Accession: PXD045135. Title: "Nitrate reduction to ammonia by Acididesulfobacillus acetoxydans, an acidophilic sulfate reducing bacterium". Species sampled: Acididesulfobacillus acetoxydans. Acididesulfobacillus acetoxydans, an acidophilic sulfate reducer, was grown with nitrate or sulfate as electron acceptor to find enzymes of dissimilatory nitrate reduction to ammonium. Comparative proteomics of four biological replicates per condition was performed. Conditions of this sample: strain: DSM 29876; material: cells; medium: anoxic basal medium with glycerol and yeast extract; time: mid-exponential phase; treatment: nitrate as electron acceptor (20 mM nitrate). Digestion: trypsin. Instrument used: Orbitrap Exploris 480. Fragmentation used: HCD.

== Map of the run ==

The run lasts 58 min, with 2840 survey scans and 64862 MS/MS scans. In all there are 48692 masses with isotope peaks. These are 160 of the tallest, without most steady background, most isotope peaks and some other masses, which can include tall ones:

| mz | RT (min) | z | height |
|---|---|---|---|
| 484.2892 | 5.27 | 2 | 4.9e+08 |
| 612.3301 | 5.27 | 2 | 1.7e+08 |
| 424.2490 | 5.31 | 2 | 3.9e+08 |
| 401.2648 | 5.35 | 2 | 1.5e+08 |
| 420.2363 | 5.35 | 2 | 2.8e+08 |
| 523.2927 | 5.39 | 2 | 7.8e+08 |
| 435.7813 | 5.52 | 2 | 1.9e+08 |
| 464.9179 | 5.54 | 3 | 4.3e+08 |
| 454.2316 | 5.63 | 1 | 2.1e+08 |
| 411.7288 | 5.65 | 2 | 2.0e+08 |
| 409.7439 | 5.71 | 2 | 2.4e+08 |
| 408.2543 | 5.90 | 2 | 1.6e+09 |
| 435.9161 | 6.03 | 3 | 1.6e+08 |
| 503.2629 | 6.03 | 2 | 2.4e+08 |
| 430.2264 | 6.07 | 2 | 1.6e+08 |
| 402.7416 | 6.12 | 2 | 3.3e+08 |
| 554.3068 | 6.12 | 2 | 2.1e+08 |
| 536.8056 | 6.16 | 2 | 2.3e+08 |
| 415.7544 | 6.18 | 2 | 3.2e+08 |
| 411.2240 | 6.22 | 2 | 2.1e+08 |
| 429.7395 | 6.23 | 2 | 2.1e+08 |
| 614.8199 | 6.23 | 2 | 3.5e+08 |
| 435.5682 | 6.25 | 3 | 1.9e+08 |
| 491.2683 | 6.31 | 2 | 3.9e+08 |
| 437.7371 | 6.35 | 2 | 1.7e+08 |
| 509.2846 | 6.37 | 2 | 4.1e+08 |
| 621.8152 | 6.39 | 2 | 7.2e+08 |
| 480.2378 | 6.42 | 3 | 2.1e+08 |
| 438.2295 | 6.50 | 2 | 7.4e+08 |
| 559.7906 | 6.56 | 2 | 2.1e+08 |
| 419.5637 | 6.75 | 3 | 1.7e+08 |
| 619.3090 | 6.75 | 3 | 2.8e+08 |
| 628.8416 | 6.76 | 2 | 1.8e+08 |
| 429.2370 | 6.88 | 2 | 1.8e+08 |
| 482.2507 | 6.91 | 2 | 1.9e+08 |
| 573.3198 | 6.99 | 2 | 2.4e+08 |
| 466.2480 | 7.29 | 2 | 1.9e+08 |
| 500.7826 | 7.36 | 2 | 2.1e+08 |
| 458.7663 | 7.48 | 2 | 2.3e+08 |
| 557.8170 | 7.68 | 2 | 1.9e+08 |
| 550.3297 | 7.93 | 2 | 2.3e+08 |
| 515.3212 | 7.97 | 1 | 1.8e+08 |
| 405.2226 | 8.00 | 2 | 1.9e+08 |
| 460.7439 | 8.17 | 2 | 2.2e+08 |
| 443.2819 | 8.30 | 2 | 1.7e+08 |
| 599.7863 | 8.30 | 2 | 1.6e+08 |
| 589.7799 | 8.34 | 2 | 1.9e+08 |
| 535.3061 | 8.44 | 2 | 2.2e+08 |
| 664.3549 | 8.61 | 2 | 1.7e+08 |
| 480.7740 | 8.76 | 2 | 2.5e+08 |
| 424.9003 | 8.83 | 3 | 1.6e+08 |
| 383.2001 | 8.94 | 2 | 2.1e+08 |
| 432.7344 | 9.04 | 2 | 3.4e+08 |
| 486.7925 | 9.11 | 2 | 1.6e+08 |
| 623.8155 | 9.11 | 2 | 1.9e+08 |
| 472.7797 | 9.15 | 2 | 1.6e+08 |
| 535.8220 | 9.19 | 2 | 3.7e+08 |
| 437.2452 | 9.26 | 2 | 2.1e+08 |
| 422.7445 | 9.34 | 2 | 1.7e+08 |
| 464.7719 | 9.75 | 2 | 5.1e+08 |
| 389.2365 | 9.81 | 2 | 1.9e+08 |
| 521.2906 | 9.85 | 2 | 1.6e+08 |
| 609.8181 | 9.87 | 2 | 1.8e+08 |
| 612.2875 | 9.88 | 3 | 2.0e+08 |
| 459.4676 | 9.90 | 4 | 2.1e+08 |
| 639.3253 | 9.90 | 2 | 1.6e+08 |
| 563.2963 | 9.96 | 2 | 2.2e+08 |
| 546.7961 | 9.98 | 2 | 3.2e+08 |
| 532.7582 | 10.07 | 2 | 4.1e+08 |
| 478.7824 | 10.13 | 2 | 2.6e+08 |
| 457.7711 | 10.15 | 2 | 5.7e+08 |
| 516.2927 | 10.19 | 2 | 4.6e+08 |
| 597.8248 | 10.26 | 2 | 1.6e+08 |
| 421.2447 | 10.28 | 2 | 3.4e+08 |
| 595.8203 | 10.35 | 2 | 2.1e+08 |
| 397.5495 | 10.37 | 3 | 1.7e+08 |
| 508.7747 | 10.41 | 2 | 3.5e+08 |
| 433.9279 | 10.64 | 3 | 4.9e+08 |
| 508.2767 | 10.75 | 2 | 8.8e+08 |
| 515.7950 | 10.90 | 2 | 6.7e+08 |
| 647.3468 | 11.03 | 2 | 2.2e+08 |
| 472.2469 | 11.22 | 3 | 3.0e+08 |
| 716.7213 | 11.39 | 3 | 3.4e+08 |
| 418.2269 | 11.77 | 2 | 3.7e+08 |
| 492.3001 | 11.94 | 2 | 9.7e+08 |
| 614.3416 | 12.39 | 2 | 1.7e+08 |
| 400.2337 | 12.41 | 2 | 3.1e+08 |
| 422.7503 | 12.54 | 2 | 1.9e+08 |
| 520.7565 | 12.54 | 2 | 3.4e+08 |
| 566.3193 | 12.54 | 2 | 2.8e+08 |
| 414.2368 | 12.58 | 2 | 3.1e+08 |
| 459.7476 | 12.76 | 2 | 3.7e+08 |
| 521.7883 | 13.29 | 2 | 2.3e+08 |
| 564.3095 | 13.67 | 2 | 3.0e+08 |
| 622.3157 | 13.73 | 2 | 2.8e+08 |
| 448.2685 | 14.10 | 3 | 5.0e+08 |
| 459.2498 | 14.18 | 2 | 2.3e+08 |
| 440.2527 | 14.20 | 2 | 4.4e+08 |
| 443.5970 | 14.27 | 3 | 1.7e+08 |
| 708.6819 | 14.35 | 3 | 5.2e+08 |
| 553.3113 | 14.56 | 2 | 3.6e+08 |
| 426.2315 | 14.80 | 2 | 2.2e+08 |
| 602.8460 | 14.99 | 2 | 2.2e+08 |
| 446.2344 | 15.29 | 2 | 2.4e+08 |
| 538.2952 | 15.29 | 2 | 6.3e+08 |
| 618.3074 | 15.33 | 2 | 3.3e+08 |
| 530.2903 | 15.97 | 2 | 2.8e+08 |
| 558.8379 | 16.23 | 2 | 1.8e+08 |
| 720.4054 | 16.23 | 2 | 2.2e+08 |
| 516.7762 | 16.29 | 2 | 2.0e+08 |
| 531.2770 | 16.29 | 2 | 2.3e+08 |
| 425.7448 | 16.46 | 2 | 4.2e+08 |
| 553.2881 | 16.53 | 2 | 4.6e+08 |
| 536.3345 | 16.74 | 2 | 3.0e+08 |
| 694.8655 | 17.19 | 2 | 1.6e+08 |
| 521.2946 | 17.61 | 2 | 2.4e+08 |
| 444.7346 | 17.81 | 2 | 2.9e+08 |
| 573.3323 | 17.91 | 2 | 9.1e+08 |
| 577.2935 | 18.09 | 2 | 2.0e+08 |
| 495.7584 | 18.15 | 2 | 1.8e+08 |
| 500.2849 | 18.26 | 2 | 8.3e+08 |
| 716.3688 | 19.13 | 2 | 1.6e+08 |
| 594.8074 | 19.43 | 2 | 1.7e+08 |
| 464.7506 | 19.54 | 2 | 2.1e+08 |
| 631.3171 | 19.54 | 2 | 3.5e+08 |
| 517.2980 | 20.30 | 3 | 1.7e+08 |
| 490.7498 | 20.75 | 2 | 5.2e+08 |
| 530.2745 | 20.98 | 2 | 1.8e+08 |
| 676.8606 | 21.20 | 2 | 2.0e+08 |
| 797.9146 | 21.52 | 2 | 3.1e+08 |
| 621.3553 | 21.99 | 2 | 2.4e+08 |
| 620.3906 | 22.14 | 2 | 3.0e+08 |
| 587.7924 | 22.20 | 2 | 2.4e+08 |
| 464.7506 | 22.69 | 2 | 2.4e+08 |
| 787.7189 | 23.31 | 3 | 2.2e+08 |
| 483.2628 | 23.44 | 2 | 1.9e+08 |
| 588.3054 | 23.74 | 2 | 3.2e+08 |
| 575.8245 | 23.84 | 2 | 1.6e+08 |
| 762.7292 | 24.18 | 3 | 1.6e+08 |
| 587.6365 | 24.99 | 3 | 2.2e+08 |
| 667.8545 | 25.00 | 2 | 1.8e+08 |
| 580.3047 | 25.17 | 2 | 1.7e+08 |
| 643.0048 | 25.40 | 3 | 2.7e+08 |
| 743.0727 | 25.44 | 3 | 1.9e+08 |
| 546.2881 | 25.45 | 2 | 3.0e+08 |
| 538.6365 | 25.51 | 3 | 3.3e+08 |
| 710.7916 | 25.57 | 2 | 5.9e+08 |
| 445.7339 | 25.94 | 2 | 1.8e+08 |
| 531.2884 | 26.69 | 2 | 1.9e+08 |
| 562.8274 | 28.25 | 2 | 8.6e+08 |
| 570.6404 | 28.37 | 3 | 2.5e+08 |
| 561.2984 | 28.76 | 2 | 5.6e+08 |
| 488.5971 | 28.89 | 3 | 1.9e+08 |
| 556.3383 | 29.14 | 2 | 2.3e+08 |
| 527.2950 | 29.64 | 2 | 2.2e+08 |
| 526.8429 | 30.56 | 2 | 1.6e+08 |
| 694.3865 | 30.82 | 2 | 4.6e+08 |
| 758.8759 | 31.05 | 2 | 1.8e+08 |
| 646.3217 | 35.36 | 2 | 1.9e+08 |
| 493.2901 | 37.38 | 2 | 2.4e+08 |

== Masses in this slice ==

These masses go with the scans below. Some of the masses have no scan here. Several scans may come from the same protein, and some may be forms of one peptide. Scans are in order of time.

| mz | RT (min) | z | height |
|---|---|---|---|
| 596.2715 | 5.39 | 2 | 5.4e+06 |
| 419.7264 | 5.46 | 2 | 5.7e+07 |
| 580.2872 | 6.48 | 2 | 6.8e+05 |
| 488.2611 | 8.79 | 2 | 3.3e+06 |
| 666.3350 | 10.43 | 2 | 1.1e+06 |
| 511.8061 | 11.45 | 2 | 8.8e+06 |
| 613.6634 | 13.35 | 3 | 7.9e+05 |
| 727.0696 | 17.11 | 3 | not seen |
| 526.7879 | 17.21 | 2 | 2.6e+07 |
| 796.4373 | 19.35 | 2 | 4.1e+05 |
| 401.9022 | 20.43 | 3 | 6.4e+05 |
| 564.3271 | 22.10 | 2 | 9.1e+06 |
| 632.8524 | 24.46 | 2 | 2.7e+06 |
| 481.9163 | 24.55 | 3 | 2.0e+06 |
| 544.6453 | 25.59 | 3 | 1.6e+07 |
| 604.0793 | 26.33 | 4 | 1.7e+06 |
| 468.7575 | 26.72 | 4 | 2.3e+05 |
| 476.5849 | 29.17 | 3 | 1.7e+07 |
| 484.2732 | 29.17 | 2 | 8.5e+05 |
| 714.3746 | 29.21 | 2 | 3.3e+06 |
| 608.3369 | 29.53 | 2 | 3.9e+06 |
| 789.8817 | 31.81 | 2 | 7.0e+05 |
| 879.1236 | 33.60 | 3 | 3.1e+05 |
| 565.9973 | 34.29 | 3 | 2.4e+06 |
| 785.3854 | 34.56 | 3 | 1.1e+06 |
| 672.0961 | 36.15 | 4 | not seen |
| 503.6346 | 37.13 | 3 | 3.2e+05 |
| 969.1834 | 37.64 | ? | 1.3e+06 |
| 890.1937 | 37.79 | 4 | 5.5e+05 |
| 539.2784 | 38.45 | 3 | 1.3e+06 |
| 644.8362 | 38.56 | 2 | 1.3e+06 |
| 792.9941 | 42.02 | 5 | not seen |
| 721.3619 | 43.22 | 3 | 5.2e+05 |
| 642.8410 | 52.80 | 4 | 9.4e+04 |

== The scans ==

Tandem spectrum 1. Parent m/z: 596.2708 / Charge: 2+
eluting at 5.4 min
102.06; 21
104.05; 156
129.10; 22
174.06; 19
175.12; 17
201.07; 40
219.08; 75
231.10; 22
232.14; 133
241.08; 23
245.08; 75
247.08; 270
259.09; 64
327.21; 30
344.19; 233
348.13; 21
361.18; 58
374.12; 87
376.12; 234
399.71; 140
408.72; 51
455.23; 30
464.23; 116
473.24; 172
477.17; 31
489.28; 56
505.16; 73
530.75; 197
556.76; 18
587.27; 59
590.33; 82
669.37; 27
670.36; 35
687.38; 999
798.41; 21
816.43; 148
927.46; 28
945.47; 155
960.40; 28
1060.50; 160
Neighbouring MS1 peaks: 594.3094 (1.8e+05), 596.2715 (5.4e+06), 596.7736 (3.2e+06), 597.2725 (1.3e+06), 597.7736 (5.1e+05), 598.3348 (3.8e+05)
Top candidate: MDEEPTKEGR (99%)
Protein: DNA ligase (ligA, A0A8S0XZ62)
Ions assigned:
ion	m/z
y1 +R	175.12
y2 +G	232.14
y3 +E	361.18
y4 +K	489.28
y5 +T	590.33
y6 +P	687.38
y6++	344.19
y7 +E	816.43
y7++	408.72
y8 +E	945.47
y8++	473.24
y9 +D	1060.50
y9++	530.75
b2 +MD	247.08
b3 +E	376.12
b4 +E	505.16
b8	960.40
y6-H2O	669.37
y6-NH3	670.36
y7-H2O	798.41
y7-H2O++	399.71
y8-H2O	927.46
y8-H2O++	464.23
a2	219.08
a3	348.13
a4	477.17
precursor-H2O++	587.27
int(EE-CO)	231.10
int(EE-H2O)	241.08
int(DE)	245.08
int(EE)	259.09
int(PTK)	327.21
int(DEE)	374.12
imm. E	102.06
imm. M	104.05

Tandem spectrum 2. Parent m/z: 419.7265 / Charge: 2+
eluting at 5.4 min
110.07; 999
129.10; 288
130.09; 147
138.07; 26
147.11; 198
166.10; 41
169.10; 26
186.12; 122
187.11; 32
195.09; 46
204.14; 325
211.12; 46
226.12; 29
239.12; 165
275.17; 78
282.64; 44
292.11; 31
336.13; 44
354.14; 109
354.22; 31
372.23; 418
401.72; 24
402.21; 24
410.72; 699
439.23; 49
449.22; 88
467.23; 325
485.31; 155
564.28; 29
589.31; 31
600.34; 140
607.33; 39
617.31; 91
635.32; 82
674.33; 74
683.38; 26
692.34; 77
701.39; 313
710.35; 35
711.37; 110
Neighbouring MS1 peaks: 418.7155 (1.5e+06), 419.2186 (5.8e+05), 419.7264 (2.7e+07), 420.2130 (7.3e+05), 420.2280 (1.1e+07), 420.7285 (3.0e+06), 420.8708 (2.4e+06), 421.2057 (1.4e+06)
Top candidate: HTDLPAGK (99%)
Protein: ATP-dependent protease subunit HslV (hslV, A0A8S0W4P7)
Ions assigned:
ion	m/z
y1 +K	147.11
y2 +G	204.14
y3 +A	275.17
y4 +P	372.23
y5 +L	485.31
y6 +D	600.34
y7 +T	701.39
b2 +HT	239.12
b3 +D	354.14
b4 +L	467.23
b5 +P	564.28
b5++	282.64
b6 +A	635.32
b7 +G	692.34
y1-H2O	129.10
y1-NH3	130.09
y2-H2O	186.12
y2-NH3	187.11
y4-H2O	354.22
y7-H2O	683.38
b3-H2O	336.13
b4-H2O	449.22
b6-H2O	617.31
b7-H2O	674.33
a2	211.12
a4	439.23
precursor-H2O++	410.72
int(PA)	169.10
int(PAG)	226.12
imm. H	110.07

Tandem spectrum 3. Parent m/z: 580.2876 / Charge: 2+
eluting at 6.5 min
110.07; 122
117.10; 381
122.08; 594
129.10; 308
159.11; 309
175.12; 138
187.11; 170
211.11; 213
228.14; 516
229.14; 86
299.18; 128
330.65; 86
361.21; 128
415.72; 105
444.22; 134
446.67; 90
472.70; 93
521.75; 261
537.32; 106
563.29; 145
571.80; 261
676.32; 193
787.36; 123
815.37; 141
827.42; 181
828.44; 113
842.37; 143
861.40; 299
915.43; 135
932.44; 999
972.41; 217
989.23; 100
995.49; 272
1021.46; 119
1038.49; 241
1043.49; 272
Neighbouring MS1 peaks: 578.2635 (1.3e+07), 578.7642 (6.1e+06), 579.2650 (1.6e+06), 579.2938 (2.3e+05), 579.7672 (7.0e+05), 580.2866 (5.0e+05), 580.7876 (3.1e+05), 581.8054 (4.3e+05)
Top candidate: VQAGQEGEKDV (99%)
Protein: 4Fe-4S ferredoxin, iron-sulfur binding protein (DEACI_2406, A0A8S0W3I9)
Ions assigned:
ion	m/z
y3 +KDV	361.21
y6 +EGE	676.32
y8 +GQ	861.40
y9 +A	932.44
b2 +VQ	228.14
b3 +A	299.18
b10++	521.75
b2-NH3	211.11

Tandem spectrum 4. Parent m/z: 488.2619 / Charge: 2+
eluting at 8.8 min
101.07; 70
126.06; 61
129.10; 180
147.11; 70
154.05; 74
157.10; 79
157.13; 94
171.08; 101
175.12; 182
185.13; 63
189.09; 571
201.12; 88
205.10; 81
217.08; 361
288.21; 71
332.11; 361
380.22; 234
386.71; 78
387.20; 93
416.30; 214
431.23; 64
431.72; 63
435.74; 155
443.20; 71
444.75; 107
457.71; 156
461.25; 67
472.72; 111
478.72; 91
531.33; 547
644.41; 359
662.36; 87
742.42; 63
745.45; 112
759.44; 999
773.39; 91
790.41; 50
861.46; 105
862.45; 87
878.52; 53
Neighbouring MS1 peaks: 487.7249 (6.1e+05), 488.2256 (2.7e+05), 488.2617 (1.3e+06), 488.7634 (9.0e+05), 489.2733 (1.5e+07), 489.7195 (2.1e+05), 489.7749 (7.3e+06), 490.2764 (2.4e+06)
Top candidate: SEDIDKIR (99%)
Protein: Stage 0 sporulation protein A homolog (DEACI_2920, A0A8S0X026)
Ions assigned:
ion	m/z
y1 +R	175.12
y2 +I	288.21
y3 +K	416.30
y4 +D	531.33
y5 +I	644.41
y6 +D	759.44
y6++	380.22
y7++ +E	444.75
b2 +SE	217.08
b3 +D	332.11
y6-NH3	742.42
y7-H2O++	435.74
a2	189.09

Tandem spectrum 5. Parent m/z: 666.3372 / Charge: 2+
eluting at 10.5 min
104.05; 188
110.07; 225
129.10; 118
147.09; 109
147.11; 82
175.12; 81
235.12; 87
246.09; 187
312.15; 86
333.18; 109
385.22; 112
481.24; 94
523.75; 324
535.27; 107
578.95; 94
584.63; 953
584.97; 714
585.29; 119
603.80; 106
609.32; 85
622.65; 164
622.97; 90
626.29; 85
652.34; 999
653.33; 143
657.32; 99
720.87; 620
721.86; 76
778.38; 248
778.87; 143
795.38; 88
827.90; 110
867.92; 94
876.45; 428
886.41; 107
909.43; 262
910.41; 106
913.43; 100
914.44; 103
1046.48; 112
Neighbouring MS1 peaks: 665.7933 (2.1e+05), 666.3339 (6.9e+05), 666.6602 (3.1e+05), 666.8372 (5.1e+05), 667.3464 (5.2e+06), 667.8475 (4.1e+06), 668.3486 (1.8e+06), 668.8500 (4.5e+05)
Top candidate: ATLHNADYIGEK (99%)
Protein: DNA ligase (ligA, A0A8S0XZ62)
Ions assigned:
ion	m/z
y1 +K	147.11
y3 +GE	333.18
y5 +YI	609.32
y7 +AD	795.38
y8 +N	909.43
y9 +H	1046.48
y9++	523.75
b8	886.41
y1-H2O	129.10
precursor-H2O++	657.32
imm. H	110.07

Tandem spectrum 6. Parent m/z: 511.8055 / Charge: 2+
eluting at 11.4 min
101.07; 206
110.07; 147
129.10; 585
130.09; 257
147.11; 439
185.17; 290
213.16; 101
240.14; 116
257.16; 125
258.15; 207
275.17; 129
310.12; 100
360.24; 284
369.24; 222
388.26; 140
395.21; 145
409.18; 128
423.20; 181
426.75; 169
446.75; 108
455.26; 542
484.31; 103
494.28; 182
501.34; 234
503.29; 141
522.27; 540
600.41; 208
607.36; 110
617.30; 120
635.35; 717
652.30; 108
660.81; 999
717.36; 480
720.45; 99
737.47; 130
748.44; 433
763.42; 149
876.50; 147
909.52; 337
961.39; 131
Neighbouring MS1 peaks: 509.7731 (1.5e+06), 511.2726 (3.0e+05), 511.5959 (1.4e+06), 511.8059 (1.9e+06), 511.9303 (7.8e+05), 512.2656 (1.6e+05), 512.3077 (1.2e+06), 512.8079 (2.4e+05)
Top candidate: IGDHVLLQK (99%)
Protein: DNA ligase (ligA, A0A8S0XZ62)
Ions assigned:
ion	m/z
y1 +K	147.11
y2 +Q	275.17
y3 +L	388.26
y4 +L	501.34
y5 +V	600.41
y6 +H	737.47
y6++	369.24
y7++ +D	426.75
y8 +G	909.52
y8++	455.26
b4	423.20
b5 +V	522.27
b6 +L	635.35
b7 +L	748.44
b8 +Q	876.50
y1-H2O	129.10
y1-NH3	130.09
y2-H2O	257.16
y6-NH3	720.45
y8-NH3++	446.75
a3	258.15
a4	395.21
a5	494.28
a6	607.36
precursor-NH3++	503.29
int(VL-CO)	185.17
int(VL)	213.16
int(GDH)	310.12
int(GDHV)	409.18
imm. Q	101.07
imm. H	110.07

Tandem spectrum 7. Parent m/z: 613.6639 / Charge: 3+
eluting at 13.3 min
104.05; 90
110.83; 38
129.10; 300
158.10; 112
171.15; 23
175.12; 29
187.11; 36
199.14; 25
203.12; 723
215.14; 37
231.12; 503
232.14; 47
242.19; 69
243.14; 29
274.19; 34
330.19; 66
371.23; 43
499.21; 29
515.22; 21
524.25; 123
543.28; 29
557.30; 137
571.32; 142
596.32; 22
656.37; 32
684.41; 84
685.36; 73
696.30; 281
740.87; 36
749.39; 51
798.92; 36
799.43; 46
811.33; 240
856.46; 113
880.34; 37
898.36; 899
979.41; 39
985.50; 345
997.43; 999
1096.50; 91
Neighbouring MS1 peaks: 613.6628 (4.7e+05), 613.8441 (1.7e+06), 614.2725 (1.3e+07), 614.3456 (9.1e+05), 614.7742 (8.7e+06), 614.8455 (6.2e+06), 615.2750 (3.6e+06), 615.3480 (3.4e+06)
Top candidate: ELVQGTLAHRTEIDEK (60%)
Protein: Transcription antitermination protein NusB (nusB, A0A8S0XYC6), if the peptide is right
Ions assigned:
ion	m/z
y12++	685.36
y13++ +Q	749.39
y14++ +V	798.92
b2 +EL	243.14
y1-H2O	129.10
y13-NH3++	740.87
a2	215.14
Probable second peptide in the scan: LKEGDIPAEVR (2+), giving y1 175.12, b2 242.19, y2 274.19, b3 371.23, b5 543.28, y5 571.32, b6 656.37, y7 799.43, y8 856.46, y9 985.50

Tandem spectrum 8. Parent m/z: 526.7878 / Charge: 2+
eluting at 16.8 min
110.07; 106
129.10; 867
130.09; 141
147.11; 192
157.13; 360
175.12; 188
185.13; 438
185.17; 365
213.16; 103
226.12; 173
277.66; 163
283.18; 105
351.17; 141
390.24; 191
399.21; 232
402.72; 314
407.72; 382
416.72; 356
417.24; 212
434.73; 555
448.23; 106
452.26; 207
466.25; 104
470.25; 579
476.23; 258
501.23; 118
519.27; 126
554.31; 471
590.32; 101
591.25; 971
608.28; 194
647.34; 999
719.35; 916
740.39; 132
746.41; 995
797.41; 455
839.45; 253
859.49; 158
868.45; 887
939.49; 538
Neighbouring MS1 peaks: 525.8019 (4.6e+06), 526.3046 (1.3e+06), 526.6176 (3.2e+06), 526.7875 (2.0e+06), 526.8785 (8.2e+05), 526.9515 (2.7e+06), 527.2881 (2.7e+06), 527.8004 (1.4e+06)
Top candidate: IAAGWHLER (99%)
Protein: Transcription antitermination protein NusB (nusB, A0A8S0XYC6)
Ions assigned:
ion	m/z
y1 +R	175.12
y4 +HLE	554.31
y4++	277.66
y5 +W	740.39
y6 +G	797.41
y6++	399.21
y7 +A	868.45
y7++	434.73
y8 +A	939.49
y8++	470.25
b2 +IA	185.13
a2	157.13
imm. H	110.07
Probable second peptide in the scan: RDGFDKIVGAESGVK (3+), giving y1 147.11, y4 390.24, b4 476.23, y6 590.32, b5 591.25, y7 647.34, b6 719.35, y8 746.41, y9 859.49

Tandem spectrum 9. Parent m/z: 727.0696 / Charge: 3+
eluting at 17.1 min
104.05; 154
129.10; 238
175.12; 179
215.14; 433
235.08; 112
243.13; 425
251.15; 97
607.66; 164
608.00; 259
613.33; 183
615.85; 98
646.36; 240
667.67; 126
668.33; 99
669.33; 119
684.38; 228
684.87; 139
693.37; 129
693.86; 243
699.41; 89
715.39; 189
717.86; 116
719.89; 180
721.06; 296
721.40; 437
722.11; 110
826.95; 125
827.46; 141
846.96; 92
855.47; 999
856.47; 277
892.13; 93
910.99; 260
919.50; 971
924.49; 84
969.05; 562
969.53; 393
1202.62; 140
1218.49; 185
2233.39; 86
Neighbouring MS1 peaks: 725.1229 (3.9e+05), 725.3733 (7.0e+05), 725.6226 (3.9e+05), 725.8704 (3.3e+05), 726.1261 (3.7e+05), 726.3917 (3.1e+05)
Top candidate: ELVQGTLAHRTEIDEKLAR (99%)
Protein: Transcription antitermination protein NusB (nusB, A0A8S0XYC6)
Ions assigned:
ion	m/z
y1 +R	175.12
y10++	615.85
y11++ +H	684.38
y12++ +A	719.89
y14++ +TL	826.95
y15++ +G	855.47
y16++ +Q	919.50
y16+++	613.33
y17++ +V	969.05
y17+++	646.36
b2 +EL	243.13
b16++	910.99
y7-NH3	827.46
y15-NH3++	846.96
a2	215.14
precursor-H2O+++	721.06
precursor-NH3+++	721.40

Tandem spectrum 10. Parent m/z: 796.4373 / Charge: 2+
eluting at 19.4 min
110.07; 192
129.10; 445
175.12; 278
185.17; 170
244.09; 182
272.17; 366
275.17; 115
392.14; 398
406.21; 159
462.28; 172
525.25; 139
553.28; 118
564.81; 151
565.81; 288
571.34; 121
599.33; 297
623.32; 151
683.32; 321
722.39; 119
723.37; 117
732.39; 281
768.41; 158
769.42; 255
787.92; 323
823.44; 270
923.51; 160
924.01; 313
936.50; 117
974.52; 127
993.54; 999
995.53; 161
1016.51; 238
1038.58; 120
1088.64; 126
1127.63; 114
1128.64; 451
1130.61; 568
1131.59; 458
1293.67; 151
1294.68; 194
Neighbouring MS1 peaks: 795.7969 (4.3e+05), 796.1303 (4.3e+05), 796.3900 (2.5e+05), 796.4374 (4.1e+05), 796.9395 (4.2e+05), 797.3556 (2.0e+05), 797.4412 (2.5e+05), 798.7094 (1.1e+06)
Top candidate: KGIYHGLTVYGVER (99%)
Protein: ATP-dependent 6-phosphofructokinase (pfkA, A0A8S0Y2V6)
Ions assigned:
ion	m/z
y1 +R	175.12
y5	623.32
y6 +V	722.39
y7 +T	823.44
y9 +GL	993.54
y10 +H	1130.61
y10++	565.81
y11 +Y	1293.67
y13++ +GI	732.39
b4	462.28
b5 +H	599.33
a5	571.34
precursor-NH3++	787.92
imm. H	110.07
y11 M+1	1294.68

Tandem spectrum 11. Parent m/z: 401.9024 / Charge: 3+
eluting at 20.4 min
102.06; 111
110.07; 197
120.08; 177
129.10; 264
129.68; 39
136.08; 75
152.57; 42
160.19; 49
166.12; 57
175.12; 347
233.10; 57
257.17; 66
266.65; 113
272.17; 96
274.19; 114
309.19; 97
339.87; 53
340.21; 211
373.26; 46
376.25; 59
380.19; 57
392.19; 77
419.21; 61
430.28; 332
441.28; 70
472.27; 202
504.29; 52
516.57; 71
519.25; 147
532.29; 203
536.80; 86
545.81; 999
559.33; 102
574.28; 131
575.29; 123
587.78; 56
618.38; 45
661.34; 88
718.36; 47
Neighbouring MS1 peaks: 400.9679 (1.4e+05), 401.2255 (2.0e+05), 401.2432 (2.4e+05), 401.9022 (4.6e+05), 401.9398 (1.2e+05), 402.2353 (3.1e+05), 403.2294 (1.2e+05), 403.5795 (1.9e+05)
Top candidate: IFRDIEGVVR (99%)
Protein: DNA ligase (ligA, A0A8S0XZ62)
Ions assigned:
ion	m/z
y1 +R	175.12
y2 +V	274.19
y3 +V	373.26
y4 +G	430.28
y5 +E	559.33
y8++ +RDI	472.27
y9++ +F	545.81
b4	532.29
b4++	266.65
y2-NH3	257.17
y9-H2O++	536.80
int(FRD)	419.21
imm. E	102.06
imm. F	120.08

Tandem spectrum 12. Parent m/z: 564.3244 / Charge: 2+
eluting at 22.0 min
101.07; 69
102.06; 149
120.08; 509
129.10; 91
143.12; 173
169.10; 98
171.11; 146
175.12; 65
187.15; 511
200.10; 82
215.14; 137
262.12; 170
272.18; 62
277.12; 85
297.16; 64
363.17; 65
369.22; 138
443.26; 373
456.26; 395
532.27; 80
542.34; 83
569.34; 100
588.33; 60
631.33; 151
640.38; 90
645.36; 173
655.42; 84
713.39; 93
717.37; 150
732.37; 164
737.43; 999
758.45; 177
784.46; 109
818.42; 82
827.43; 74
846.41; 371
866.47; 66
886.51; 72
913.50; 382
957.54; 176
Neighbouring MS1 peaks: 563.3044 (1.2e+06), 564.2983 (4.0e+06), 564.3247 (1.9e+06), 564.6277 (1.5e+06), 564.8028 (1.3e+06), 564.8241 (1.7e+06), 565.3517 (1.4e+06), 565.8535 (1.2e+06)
Top candidate: TIEEIVAAGPK (99%)
Protein: CobQ/CobB/MinD/ParA nucleotide binding domain protein (DEACI_0253, A0A8S0X160)
Ions assigned:
ion	m/z
y5	443.26
y6 +V	542.34
y7 +I	655.42
y8 +E	784.46
y9 +E	913.50
b2 +TI	215.14
y1-H2O	129.10
b9-H2O	866.47
a2	187.15
int(AAG)	200.10
int(AAGP)	297.16
imm. E	102.06
Probable second peptide in the scan: GGFEPALPSPR (2+), giving y1 175.12, b3 262.12, y4 456.26, y5 569.34, y6 640.38, y7 737.43

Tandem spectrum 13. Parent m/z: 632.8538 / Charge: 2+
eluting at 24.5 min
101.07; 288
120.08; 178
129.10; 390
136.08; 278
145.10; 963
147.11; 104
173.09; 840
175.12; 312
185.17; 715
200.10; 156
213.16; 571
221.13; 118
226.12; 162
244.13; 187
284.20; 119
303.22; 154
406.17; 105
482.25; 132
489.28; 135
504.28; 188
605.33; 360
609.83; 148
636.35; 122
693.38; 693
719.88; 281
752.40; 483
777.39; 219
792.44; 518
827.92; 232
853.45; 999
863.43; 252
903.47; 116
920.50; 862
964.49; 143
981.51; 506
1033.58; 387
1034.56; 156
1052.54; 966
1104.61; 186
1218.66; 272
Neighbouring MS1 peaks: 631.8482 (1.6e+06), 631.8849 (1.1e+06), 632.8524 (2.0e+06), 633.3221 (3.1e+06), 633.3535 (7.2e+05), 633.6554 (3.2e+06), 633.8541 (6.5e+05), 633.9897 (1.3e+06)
Top candidate: VLAQTFTSLER (99%)
Protein: DNA ligase (ligA, A0A8S0XZ62)
Ions assigned:
ion	m/z
y1 +R	175.12
y4 +SLE	504.28
y5 +T	605.33
y6 +F	752.40
y7 +T	853.45
y8 +Q	981.51
y9 +A	1052.54
b2 +VL	213.16
b3 +A	284.20
y8-H2O++	482.25
a2	185.17
int(AQ)	200.10
imm. Q	101.07
imm. F	120.08
Probable second peptide in the scan: TAATDGYNAIQVGFGEKR (3+), giving b2 173.09, b3 244.13, y2 303.22, y4 489.28, y5 636.35, y6 693.38, y7 792.44, y8 920.50, y9 1033.58, y11 1218.66

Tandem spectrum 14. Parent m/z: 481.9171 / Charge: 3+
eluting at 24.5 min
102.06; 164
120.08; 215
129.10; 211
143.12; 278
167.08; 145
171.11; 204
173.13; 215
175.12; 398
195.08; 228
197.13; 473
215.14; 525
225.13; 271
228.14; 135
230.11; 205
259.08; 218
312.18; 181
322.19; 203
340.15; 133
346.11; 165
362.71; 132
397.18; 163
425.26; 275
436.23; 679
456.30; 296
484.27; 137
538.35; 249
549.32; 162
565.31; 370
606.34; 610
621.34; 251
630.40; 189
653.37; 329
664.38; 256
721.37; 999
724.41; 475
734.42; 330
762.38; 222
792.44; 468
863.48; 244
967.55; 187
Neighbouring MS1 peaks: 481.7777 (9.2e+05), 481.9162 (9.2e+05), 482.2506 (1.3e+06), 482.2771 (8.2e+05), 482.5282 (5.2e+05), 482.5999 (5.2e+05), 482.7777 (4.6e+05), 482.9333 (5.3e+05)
Top candidate: EM(+15.99)SLGSVADIIHR (99%)
Protein: ATP-dependent 6-phosphofructokinase (pfkA, A0A8S0Y2V6)
Ions assigned:
ion	m/z
y1 +R	175.12
y2 +H	312.18
y3 +I	425.26
y4 +I	538.35
y5 +D	653.37
y6 +A	724.41
y6++	362.71
y9 +GSV	967.55
y9++	484.27
b2-H2O	259.08
b3-H2O	346.11
a1	102.06
Probable second peptide in the scan: VAGAVGFSVR (2+), giving b2 171.11, b3 228.14, y5 565.31, y6 664.38, y8 792.44, y9 863.48

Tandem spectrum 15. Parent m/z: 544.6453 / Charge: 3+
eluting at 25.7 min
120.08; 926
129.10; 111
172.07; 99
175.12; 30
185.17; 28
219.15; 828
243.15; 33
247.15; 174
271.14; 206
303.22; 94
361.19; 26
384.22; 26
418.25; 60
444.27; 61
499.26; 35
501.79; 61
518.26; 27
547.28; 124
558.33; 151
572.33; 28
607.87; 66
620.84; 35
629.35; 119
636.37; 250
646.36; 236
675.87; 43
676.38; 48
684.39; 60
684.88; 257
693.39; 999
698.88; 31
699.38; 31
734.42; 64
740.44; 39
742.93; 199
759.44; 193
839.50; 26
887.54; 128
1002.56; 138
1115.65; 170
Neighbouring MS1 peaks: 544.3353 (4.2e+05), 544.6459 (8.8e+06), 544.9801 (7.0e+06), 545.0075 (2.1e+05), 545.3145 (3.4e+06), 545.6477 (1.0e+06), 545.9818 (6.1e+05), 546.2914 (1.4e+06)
Top candidate: FVNGVLDKLVEDRK (99%)
Protein: Transcription antitermination protein NusB (nusB, A0A8S0XYC6)
Ions assigned:
ion	m/z
y2 +RK	303.22
y4 +ED	547.28
y5 +V	646.36
y6 +L	759.44
y7 +K	887.54
y7++	444.27
y8 +D	1002.56
y8++	501.79
y9 +L	1115.65
y9++	558.33
y10++ +V	607.87
y11++ +G	636.37
y12++ +N	693.39
y13++ +V	742.93
b2 +FV	247.15
b3 +N	361.19
y1-H2O	129.10
y12-H2O++	684.39
y12-NH3++	684.88
y13-NH3++	734.42
a2	219.15
int(NG)	172.07
int(VNG)	271.14
int(NGVL)	384.22
imm. F	120.08

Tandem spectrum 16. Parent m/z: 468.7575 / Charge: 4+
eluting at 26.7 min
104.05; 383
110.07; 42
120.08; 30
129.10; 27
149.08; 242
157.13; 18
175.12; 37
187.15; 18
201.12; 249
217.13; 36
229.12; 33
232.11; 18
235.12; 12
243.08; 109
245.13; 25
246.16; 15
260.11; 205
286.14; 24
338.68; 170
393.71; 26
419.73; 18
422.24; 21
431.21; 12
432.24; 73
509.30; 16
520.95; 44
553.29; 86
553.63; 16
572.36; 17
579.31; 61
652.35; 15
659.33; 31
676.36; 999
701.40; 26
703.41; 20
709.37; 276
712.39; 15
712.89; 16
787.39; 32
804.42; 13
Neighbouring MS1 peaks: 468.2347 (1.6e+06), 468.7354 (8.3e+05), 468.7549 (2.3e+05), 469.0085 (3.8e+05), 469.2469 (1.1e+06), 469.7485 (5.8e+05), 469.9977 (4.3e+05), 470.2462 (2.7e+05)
Top candidate: LTPHETLELHELLGNR (90%)
Protein: Uncharacterized protein (DEACI_0532, A0A8S0X3Q8)
Ions assigned:
ion	m/z
y1 +R	175.12
y5	572.36
y6 +E	701.40
y7++ +H	419.73
y12++	712.39
y13+++ +H	520.95
a2	187.15
imm. H	110.07
Probable second peptide in the scan: MQPFWAR (2+), giving y2 246.16, b2 260.11, y3 432.24, y4 579.31, y5 676.36, y6 804.42

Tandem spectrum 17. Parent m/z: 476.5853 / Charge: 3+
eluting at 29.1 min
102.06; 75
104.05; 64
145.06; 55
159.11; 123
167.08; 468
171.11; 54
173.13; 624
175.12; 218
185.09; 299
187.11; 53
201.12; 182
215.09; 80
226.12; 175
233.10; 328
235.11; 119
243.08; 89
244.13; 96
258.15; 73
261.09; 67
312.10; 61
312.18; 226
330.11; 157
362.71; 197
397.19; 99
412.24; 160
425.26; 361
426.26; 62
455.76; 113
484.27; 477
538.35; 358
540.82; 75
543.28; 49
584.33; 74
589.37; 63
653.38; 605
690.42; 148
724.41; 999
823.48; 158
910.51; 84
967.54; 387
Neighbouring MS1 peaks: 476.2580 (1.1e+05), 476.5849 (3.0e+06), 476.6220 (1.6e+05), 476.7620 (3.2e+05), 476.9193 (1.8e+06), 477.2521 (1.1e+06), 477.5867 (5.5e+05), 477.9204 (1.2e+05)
Relative to scan 14, the neutral mass is about 16.00 Da lighter. The peaks in common include that scan's y2, y3, y4, y5, y6, y6++, y9 and y9++.
Top candidate: EMSLGSVADIIHR (99%)
Protein: ATP-dependent 6-phosphofructokinase (pfkA, A0A8S0Y2V6)
Ions assigned:
ion	m/z
y1 +R	175.12
y2 +H	312.18
y3 +I	425.26
y4 +I	538.35
y5 +D	653.38
y6 +A	724.41
y6++	362.71
y7 +V	823.48
y7++	412.24
y8 +S	910.51
y8++	455.76
y9 +G	967.54
y9++	484.27
y10++ +L	540.82
y11++ +S	584.33
b2 +EM	261.09
b2-H2O	243.08
b3-H2O	330.11
a1	102.06
a2	233.10
int(GS)	145.06
int(SV-CO)	159.11
int(LG)	171.11
int(SL-CO)	173.13
int(SV)	187.11
int(SL)	201.12
int(GSV-H2O)	226.12
int(GSV)	244.13
int(SLG)	258.15
imm. M	104.05

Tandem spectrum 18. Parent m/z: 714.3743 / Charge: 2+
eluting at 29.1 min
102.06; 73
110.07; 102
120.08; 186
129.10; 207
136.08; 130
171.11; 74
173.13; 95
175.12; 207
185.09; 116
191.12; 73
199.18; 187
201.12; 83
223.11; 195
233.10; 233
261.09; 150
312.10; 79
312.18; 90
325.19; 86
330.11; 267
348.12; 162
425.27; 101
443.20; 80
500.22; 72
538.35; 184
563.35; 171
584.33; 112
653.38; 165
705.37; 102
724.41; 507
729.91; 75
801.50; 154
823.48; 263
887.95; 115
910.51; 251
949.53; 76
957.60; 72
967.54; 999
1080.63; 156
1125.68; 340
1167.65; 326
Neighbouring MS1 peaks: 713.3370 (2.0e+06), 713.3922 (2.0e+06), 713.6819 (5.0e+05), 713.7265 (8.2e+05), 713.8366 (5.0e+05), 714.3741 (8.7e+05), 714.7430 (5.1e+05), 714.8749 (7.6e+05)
The same neutral mass as scan 17, at another charge and at about the same time. Recurring here: scan 17's y3, y4, y5, y6, y7, y8, y9 and y11++.
Top candidate: EMSLGSVADIIHR (99%)
Protein: ATP-dependent 6-phosphofructokinase (pfkA, A0A8S0Y2V6)
Ions assigned:
ion	m/z
y1 +R	175.12
y2 +H	312.18
y3 +I	425.27
y4 +I	538.35
y5 +D	653.38
y6 +A	724.41
y7 +V	823.48
y8 +S	910.51
y9 +G	967.54
y10 +L	1080.63
y11 +S	1167.65
y11++	584.33
b2 +EM	261.09
b3 +S	348.12
y9-H2O	949.53
b3-H2O	330.11
b4-H2O	443.20
b5-H2O	500.22
a1	102.06
a2	233.10
precursor-H2O++	705.37
int(LG)	171.11
int(SL-CO)	173.13
int(SL)	201.12
imm. H	110.07

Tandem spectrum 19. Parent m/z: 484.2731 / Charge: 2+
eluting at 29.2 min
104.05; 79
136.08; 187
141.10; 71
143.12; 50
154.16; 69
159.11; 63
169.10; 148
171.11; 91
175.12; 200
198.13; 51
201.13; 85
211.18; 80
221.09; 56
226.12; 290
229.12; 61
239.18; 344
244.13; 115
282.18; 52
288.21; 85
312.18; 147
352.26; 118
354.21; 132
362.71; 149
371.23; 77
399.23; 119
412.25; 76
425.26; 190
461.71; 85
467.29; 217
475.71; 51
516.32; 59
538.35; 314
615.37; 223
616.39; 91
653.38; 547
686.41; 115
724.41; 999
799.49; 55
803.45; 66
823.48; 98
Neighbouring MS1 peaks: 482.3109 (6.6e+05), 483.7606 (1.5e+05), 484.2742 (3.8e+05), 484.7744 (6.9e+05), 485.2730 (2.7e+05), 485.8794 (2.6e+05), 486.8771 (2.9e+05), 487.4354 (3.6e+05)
Against scan 18, the neutral mass is about 460.20 Da lighter. Recurring here: that scan's y1, y2, y3, y4, y5, y6 and y7.
Top candidate: GSVADIIHR (99%)
Protein: ATP-dependent 6-phosphofructokinase (pfkA, A0A8S0Y2V6)
Ions assigned:
ion	m/z
y1 +R	175.12
y2 +H	312.18
y3 +I	425.26
y4 +I	538.35
y5 +D	653.38
y6 +A	724.41
y6++	362.71
y7 +V	823.48
y7++	412.25
b3 +GSV	244.13
b3-H2O	226.12
int(VA-CO)	143.12
int(VA)	171.11
int(DI-CO)	201.13
int(DI)	229.12
int(VADI)	399.23

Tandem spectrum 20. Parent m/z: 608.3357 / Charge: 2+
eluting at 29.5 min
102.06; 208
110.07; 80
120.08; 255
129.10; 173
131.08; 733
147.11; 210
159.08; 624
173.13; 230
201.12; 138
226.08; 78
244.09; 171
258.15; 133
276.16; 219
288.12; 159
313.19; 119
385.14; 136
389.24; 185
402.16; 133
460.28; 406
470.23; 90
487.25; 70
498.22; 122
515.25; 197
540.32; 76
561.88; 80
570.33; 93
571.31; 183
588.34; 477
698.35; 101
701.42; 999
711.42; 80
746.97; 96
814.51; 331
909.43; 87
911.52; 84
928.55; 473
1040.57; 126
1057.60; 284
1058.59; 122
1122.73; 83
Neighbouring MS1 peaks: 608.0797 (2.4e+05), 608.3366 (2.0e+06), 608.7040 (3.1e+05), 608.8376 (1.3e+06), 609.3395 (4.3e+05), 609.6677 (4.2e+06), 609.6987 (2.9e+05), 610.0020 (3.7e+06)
Top candidate: SAENLLQAIEK (99%)
Protein: DNA ligase (ligA, A0A8S0XZ62)
Ions assigned:
ion	m/z
y1 +K	147.11
y2 +E	276.16
y3 +I	389.24
y4 +A	460.28
y5 +Q	588.34
y6 +L	701.42
y7 +L	814.51
y8 +N	928.55
y9 +E	1057.60
b2 +SA	159.08
b3 +E	288.12
b4 +N	402.16
b5 +L	515.25
y1-H2O	129.10
y2-H2O	258.15
y5-H2O	570.33
y5-NH3	571.31
y8-NH3	911.52
y9-NH3	1040.57
b4-NH3	385.14
b5-NH3	498.22
a2	131.08
a5	487.25
int(EN-H2O)	226.08
int(EN)	244.09
int(LQA)	313.19
imm. E	102.06

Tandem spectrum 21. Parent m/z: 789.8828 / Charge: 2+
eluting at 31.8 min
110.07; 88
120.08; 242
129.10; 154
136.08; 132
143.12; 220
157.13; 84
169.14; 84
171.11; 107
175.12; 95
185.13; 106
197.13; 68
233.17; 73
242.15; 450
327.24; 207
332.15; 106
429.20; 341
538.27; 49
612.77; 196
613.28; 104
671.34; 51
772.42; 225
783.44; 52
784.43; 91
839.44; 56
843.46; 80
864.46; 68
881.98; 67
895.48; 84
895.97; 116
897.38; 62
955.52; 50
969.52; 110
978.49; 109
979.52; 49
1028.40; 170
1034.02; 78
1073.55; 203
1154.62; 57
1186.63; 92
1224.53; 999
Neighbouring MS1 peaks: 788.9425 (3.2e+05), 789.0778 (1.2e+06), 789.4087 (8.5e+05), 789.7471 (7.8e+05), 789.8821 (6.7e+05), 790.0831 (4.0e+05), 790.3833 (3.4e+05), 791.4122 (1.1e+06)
Top candidate: ALGIPVMDEDEFSR (99%)
Protein: DNA ligase (ligA, A0A8S0XZ62)
Ions assigned:
ion	m/z
y1 +R	175.12
y4 +EFS	538.27
y7 +DED	897.38
y8 +M	1028.40
y10 +PV	1224.53
y10++	612.77
b2 +AL	185.13
b3 +G	242.15
a2	157.13
int(LG-CO)	143.12
int(PV-CO)	169.14
int(LG)	171.11
int(PV)	197.13
imm. F	120.08

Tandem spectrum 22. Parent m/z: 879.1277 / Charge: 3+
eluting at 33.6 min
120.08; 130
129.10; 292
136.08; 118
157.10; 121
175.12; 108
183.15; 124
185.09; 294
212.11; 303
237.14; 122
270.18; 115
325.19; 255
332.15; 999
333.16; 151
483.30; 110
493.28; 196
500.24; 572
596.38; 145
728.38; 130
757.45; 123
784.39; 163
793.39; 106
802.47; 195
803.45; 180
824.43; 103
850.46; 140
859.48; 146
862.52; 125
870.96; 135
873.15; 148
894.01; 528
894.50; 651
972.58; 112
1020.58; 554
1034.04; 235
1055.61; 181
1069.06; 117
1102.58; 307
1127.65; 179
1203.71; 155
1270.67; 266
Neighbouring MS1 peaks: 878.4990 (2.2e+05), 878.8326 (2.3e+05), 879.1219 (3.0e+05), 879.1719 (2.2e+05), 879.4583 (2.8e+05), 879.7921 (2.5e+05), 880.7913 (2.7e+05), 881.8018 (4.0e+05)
Top candidate: no peptide assigned

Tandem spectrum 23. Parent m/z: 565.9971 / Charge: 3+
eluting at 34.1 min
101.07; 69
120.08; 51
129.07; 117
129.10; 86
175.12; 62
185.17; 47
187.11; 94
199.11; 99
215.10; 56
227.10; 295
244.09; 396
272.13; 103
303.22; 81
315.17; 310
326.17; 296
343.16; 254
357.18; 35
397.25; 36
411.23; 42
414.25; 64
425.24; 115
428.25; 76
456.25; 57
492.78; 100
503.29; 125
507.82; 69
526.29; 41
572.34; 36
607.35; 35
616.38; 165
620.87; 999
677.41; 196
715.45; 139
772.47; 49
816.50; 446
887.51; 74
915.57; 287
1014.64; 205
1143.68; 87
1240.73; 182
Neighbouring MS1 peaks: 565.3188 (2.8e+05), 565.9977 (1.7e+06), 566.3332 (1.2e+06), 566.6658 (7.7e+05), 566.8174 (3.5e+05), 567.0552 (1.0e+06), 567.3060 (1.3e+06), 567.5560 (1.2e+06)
Top candidate: AGDVIPEVVTVLAEKR (99%)
Protein: DNA ligase (ligA, A0A8S0XZ62)
Ions assigned:
ion	m/z
y1 +R	175.12
y2 +K	303.22
y4 +AE	503.29
y5 +L	616.38
y6 +V	715.45
y7 +T	816.50
y8 +V	915.57
y9 +V	1014.64
y9++	507.82
y10 +E	1143.68
y10++	572.34
y11 +P	1240.73
y11++	620.87
y12++ +I	677.41
b2 +AG	129.07
b3 +D	244.09
b4 +V	343.16
b5 +I	456.25
y3-H2O	414.25
a2	101.07
a4	315.17
a5	428.25
int(DV-CO)	187.11
int(PE-CO)	199.11
int(DV)	215.10
int(PE)	227.10
int(GDV)	272.13
int(PEV)	326.17
int(DVIP)	425.24
int(PEVVT)	526.29

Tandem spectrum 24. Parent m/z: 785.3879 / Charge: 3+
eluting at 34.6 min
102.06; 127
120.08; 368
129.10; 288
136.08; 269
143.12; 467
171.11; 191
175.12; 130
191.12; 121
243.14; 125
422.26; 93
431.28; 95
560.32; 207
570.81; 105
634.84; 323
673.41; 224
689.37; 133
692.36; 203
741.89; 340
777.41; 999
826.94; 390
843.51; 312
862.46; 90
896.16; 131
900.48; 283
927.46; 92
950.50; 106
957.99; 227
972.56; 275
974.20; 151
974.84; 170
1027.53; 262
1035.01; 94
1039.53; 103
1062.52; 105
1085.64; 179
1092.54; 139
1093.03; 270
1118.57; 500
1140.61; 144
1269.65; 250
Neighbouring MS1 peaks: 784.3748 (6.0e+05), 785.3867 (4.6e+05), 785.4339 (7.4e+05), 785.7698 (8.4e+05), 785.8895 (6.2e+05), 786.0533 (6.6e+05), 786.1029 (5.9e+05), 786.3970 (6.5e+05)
Top candidate: GLDSGADDYLTKPFSPAELMAR (60%)
Protein: Stage 0 sporulation protein A homolog (DEACI_2920, A0A8S0X026), if the peptide is right
Ions assigned:
ion	m/z
y1 +R	175.12
y10	1118.57
y16++	927.46
y19++ +SGA	1035.01
y20++ +D	1092.54
b2 +GL	171.11
a2	143.12
imm. E	102.06
imm. F	120.08
imm. Y	136.08
y20++ M+1	1093.03
Probable second peptide in the scan: EILRPGMTELELEGLLEGKAR (3+), giving b2 243.14, y4 431.28, y5 560.32, y6 673.41, y8 843.51, y9 972.56, b9 1027.53, y10 1085.64, b10 1140.61, b11 1269.65

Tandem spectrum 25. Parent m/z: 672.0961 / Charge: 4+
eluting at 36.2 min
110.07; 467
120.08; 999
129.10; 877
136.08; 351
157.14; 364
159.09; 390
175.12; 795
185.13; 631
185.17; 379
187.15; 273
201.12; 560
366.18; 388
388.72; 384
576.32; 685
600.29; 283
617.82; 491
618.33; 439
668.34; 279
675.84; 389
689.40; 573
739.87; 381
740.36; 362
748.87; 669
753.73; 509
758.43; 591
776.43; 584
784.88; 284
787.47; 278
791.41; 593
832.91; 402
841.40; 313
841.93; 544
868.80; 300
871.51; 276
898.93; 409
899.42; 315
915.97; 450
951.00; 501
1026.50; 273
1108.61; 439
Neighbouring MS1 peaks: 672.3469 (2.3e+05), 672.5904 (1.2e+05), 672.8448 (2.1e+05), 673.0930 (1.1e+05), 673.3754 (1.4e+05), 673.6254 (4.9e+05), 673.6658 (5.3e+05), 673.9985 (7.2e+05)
Top candidate: HVEPLLSLDNAFDAGDLREFDRR (90%)
Protein: DNA ligase (ligA, A0A8S0XZ62)
Ions assigned:
ion	m/z
y1 +R	175.12
y10++	617.82
y12++ +FD	748.87
y14++ +NA	841.40
y15++ +D	898.93
b3 +HVE	366.18
b5 +PL	576.32
b6 +L	689.40
b7 +S	776.43
b7++	388.72
y12-H2O++	739.87
y12-NH3++	740.36
b7-H2O	758.43
b8-H2O	871.51
int(LS)	201.12
imm. H	110.07
imm. F	120.08

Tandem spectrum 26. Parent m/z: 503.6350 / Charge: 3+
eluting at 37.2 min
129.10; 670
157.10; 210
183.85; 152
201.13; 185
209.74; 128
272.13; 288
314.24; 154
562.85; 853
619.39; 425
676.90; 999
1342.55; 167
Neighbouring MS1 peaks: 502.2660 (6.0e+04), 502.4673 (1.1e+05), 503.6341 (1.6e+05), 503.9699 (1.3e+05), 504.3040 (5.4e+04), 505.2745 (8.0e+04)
Top candidate: GVDLPVIIEELRR (90%)
Protein: 4Fe-4S ferredoxin, iron-sulfur binding protein (DEACI_2406, A0A8S0W3I9)
Ions assigned:
ion	m/z
y9++	562.85
y10++ +L	619.39
y11++ +D	676.90
b2 +GV	157.10
b3 +D	272.13
a2	129.10

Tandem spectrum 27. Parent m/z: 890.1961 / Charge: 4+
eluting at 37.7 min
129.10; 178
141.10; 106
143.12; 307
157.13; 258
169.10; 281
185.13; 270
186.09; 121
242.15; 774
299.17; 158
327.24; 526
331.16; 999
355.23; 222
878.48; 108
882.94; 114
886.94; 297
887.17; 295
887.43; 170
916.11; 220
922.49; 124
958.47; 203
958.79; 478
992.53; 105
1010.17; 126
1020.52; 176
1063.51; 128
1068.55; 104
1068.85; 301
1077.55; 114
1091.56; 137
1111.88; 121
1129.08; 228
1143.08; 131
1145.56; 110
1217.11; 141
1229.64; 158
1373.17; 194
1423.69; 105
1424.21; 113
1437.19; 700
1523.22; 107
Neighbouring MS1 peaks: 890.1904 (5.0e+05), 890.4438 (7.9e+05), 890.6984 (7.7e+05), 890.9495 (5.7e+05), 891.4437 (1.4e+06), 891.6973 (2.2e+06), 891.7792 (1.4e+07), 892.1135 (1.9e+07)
Top candidate: ALGIPVMDEDEFSRWLAGRAKETAPSEAAQPAGS (60%)
Protein: DNA ligase (ligA, A0A8S0XZ62), if the peptide is right
Ions assigned:
ion	m/z
y4	331.16
y21++	1077.55
b2 +AL	185.13
b3 +G	242.15
b4 +I	355.23
b28+++	1010.17
y21-H2O++	1068.55
a2	157.13
a4	327.24

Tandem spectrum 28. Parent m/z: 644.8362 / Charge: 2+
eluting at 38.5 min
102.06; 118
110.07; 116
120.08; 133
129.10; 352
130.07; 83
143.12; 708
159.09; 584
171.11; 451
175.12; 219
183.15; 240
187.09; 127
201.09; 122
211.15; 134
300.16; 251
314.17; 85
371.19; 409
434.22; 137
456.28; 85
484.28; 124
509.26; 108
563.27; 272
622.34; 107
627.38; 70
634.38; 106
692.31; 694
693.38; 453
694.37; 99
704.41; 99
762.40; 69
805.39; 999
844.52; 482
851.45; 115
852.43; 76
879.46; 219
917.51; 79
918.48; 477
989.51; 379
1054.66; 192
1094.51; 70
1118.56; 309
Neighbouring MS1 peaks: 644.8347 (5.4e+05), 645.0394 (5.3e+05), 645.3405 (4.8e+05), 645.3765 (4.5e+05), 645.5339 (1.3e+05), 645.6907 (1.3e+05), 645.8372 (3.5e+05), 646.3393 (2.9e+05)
Top candidate: GIEALIEEMGAR (99%)
Protein: DNA ligase (ligA, A0A8S0XZ62)
Ions assigned:
ion	m/z
y1 +R	175.12
y4 +MGA	434.22
y5 +E	563.27
y6 +E	692.31
y7 +I	805.39
y8 +L	918.48
y9 +A	989.51
y10 +E	1118.56
b2 +GI	171.11
b3 +E	300.16
b4 +A	371.19
b5 +L	484.28
a2	143.12
a5	456.28
int(EA)	201.09
int(IEA)	314.17
imm. E	102.06
Probable second peptide in the scan: HLSNGLAWPIPITLSVSK (3+), giving b6 622.34, y6 634.38, b7 693.38, y8 844.52, y10 1054.66

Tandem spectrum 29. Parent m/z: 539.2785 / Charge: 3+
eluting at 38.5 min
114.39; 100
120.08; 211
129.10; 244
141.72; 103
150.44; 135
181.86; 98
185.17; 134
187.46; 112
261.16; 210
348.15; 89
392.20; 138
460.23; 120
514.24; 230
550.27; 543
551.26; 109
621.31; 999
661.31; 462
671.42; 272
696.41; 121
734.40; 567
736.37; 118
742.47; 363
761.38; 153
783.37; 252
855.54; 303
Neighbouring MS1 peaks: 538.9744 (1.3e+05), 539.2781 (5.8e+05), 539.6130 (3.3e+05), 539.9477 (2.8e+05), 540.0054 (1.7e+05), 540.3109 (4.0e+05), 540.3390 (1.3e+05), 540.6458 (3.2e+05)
Top candidate: GGNPSALDAVIASAMGGK (90%)
Protein: ATP-dependent 6-phosphofructokinase (pfkA, A0A8S0Y2V6)
Ions assigned:
ion	m/z
y3 +GGK	261.16
y4 +M	392.20
y6 +SA	550.27
y7 +A	621.31
y8 +I	734.40
b9	783.37
y1-H2O	129.10

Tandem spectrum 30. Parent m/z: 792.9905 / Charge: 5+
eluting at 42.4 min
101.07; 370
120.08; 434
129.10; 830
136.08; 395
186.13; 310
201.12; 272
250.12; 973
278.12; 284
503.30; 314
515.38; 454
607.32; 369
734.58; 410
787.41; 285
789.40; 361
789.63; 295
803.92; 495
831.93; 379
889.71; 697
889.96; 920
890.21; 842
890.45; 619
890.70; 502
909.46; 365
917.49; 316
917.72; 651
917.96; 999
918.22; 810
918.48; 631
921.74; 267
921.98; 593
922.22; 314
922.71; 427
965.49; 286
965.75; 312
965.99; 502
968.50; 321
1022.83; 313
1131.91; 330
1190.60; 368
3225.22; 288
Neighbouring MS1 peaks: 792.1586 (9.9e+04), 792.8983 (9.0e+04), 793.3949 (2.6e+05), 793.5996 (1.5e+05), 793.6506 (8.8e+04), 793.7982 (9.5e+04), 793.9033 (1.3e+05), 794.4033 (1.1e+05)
Top candidate: not identified

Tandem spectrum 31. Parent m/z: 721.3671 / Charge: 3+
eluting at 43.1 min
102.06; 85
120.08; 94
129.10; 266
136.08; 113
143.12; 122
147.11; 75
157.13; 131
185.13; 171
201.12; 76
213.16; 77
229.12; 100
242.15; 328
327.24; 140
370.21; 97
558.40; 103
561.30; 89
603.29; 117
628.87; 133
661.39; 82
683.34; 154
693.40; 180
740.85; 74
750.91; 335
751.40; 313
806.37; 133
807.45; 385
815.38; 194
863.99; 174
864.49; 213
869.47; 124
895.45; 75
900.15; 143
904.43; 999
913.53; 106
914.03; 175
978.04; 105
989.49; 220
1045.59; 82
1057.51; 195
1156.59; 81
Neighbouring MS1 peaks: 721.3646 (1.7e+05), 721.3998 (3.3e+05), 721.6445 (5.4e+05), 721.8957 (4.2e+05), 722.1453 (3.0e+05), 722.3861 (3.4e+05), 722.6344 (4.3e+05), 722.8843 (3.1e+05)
Relative to scan 21, this peptide measures about 583.33 Da heavier. Shared peaks include that scan's b2 and b3. Shifted by that mass, divided by the ion's charge: scan 21's y10++ to 904.43 (y15++ here).
Top candidate: ALGIPVMDEDEFSRWLAGR (90%)
Protein: DNA ligase (ligA, A0A8S0XZ62)
Ions assigned:
ion	m/z
y9++	561.30
y11++ +ED	683.34
y12++ +D	740.85
y13++ +M	806.37
y15++ +PV	904.43
y17++ +GI	989.49
b2 +AL	185.13
b3 +G	242.15
a2	157.13
imm. E	102.06
imm. F	120.08
Probable second peptide in the scan: LQQMAQDLEVLLDEGEAGRIDLGKLK (4+), giving y1 147.11, b3 370.21, y5 558.40, b7 815.38, b9 1057.51

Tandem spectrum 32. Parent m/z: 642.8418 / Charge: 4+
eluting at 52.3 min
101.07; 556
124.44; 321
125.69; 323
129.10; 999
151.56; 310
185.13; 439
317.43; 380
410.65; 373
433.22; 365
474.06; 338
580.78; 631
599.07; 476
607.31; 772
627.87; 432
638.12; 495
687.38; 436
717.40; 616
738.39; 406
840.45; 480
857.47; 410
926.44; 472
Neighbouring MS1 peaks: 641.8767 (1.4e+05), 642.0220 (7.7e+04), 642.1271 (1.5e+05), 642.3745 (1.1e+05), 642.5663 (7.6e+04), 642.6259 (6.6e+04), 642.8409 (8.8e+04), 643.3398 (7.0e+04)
Top candidate: unassigned

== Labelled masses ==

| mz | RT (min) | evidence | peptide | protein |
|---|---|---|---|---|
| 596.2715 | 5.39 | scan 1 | MDEEPTKEGR | ligA |
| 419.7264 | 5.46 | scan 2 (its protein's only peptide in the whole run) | HTDLPAGK | hslV (rests on one peptide) |
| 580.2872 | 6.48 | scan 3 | VQAGQEGEKDV | 4Fe-4S ferredoxin, iron-sulfur binding protein (A0A8S0W3I9) |
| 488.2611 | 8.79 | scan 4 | SEDIDKIR | Stage 0 sporulation protein A homolog (A0A8S0X026) |
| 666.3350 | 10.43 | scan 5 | ATLHNADYIGEK | ligA |
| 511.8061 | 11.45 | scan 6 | IGDHVLLQK | ligA |
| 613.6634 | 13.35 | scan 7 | ELVQGTLAHRTEIDEK (uncertain) | nusB, if the peptide is right |
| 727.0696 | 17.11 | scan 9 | ELVQGTLAHRTEIDEKLAR | nusB |
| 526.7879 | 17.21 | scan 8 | IAAGWHLER | nusB |
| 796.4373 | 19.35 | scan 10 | KGIYHGLTVYGVER | pfkA |
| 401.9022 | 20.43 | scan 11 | IFRDIEGVVR | ligA |
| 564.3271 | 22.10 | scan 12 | TIEEIVAAGPK | CobQ/CobB/MinD/ParA nucleotide binding domain protein (A0A8S0X160) |
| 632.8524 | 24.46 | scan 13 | VLAQTFTSLER | ligA |
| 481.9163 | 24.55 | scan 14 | EM(+15.99)SLGSVADIIHR | pfkA |
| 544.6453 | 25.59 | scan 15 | FVNGVLDKLVEDRK | nusB |
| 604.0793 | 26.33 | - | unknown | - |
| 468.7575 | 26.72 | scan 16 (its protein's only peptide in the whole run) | LTPHETLELHELLGNR | Uncharacterized protein (A0A8S0X3Q8) (rests on one peptide) |
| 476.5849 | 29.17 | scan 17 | EMSLGSVADIIHR | pfkA |
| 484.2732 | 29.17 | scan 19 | GSVADIIHR | pfkA |
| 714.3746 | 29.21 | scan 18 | EMSLGSVADIIHR | pfkA |
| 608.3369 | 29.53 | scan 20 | SAENLLQAIEK | ligA |
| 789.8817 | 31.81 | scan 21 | ALGIPVMDEDEFSR | ligA |
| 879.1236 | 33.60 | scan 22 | unknown | - |
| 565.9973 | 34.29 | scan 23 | AGDVIPEVVTVLAEKR | ligA |
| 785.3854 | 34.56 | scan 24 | GLDSGADDYLTKPFSPAELMAR (uncertain) | Stage 0 sporulation protein A homolog (A0A8S0X026), if the peptide is right |
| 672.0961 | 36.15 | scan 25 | HVEPLLSLDNAFDAGDLREFDRR | ligA |
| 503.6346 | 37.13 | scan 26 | GVDLPVIIEELRR | 4Fe-4S ferredoxin, iron-sulfur binding protein (A0A8S0W3I9) |
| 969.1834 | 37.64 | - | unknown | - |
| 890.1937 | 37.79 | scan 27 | ALGIPVMDEDEFSRWLAGRAKETAPSEAAQPAGS (uncertain) | ligA, if the peptide is right |
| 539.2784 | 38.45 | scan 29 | GGNPSALDAVIASAMGGK | pfkA |
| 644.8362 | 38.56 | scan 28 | GIEALIEEMGAR | ligA |
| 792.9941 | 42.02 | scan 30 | unknown | - |
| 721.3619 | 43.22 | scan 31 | ALGIPVMDEDEFSRWLAGR | ligA |
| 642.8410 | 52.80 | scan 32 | unknown | - |

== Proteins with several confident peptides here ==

- Scans 1, 5, 6, 11, 13, 20, 21, 23, 25, 28 and 31: 11 peptides of DNA ligase (ligA, A0A8S0XZ62). These scans cover residues 1-10, 112-134, 290-299, 387-398, 402-426, 522-532, 557-567, 642-653 and 680-698 of its 713 residues. Scan 27 may belong here too.
- Scans 3 and 26: 2 peptides of 4Fe-4S ferredoxin, iron-sulfur binding protein (DEACI_2406, A0A8S0W3I9). These scans cover residues 70-82 and 164-174 of its 174 residues.
- Scans 8, 9 and 15: 3 peptides of Transcription antitermination protein NusB (nusB, A0A8S0XYC6). These scans cover residues 49-76 and 122-135 of its 135 residues. Scan 7 may belong here too.
- Scans 10, 14, 17, 18, 19 and 29: 4 peptides of ATP-dependent 6-phosphofructokinase (pfkA, A0A8S0Y2V6). These scans cover residues 30-43, 55-67 and 257-274 of its 323 residues.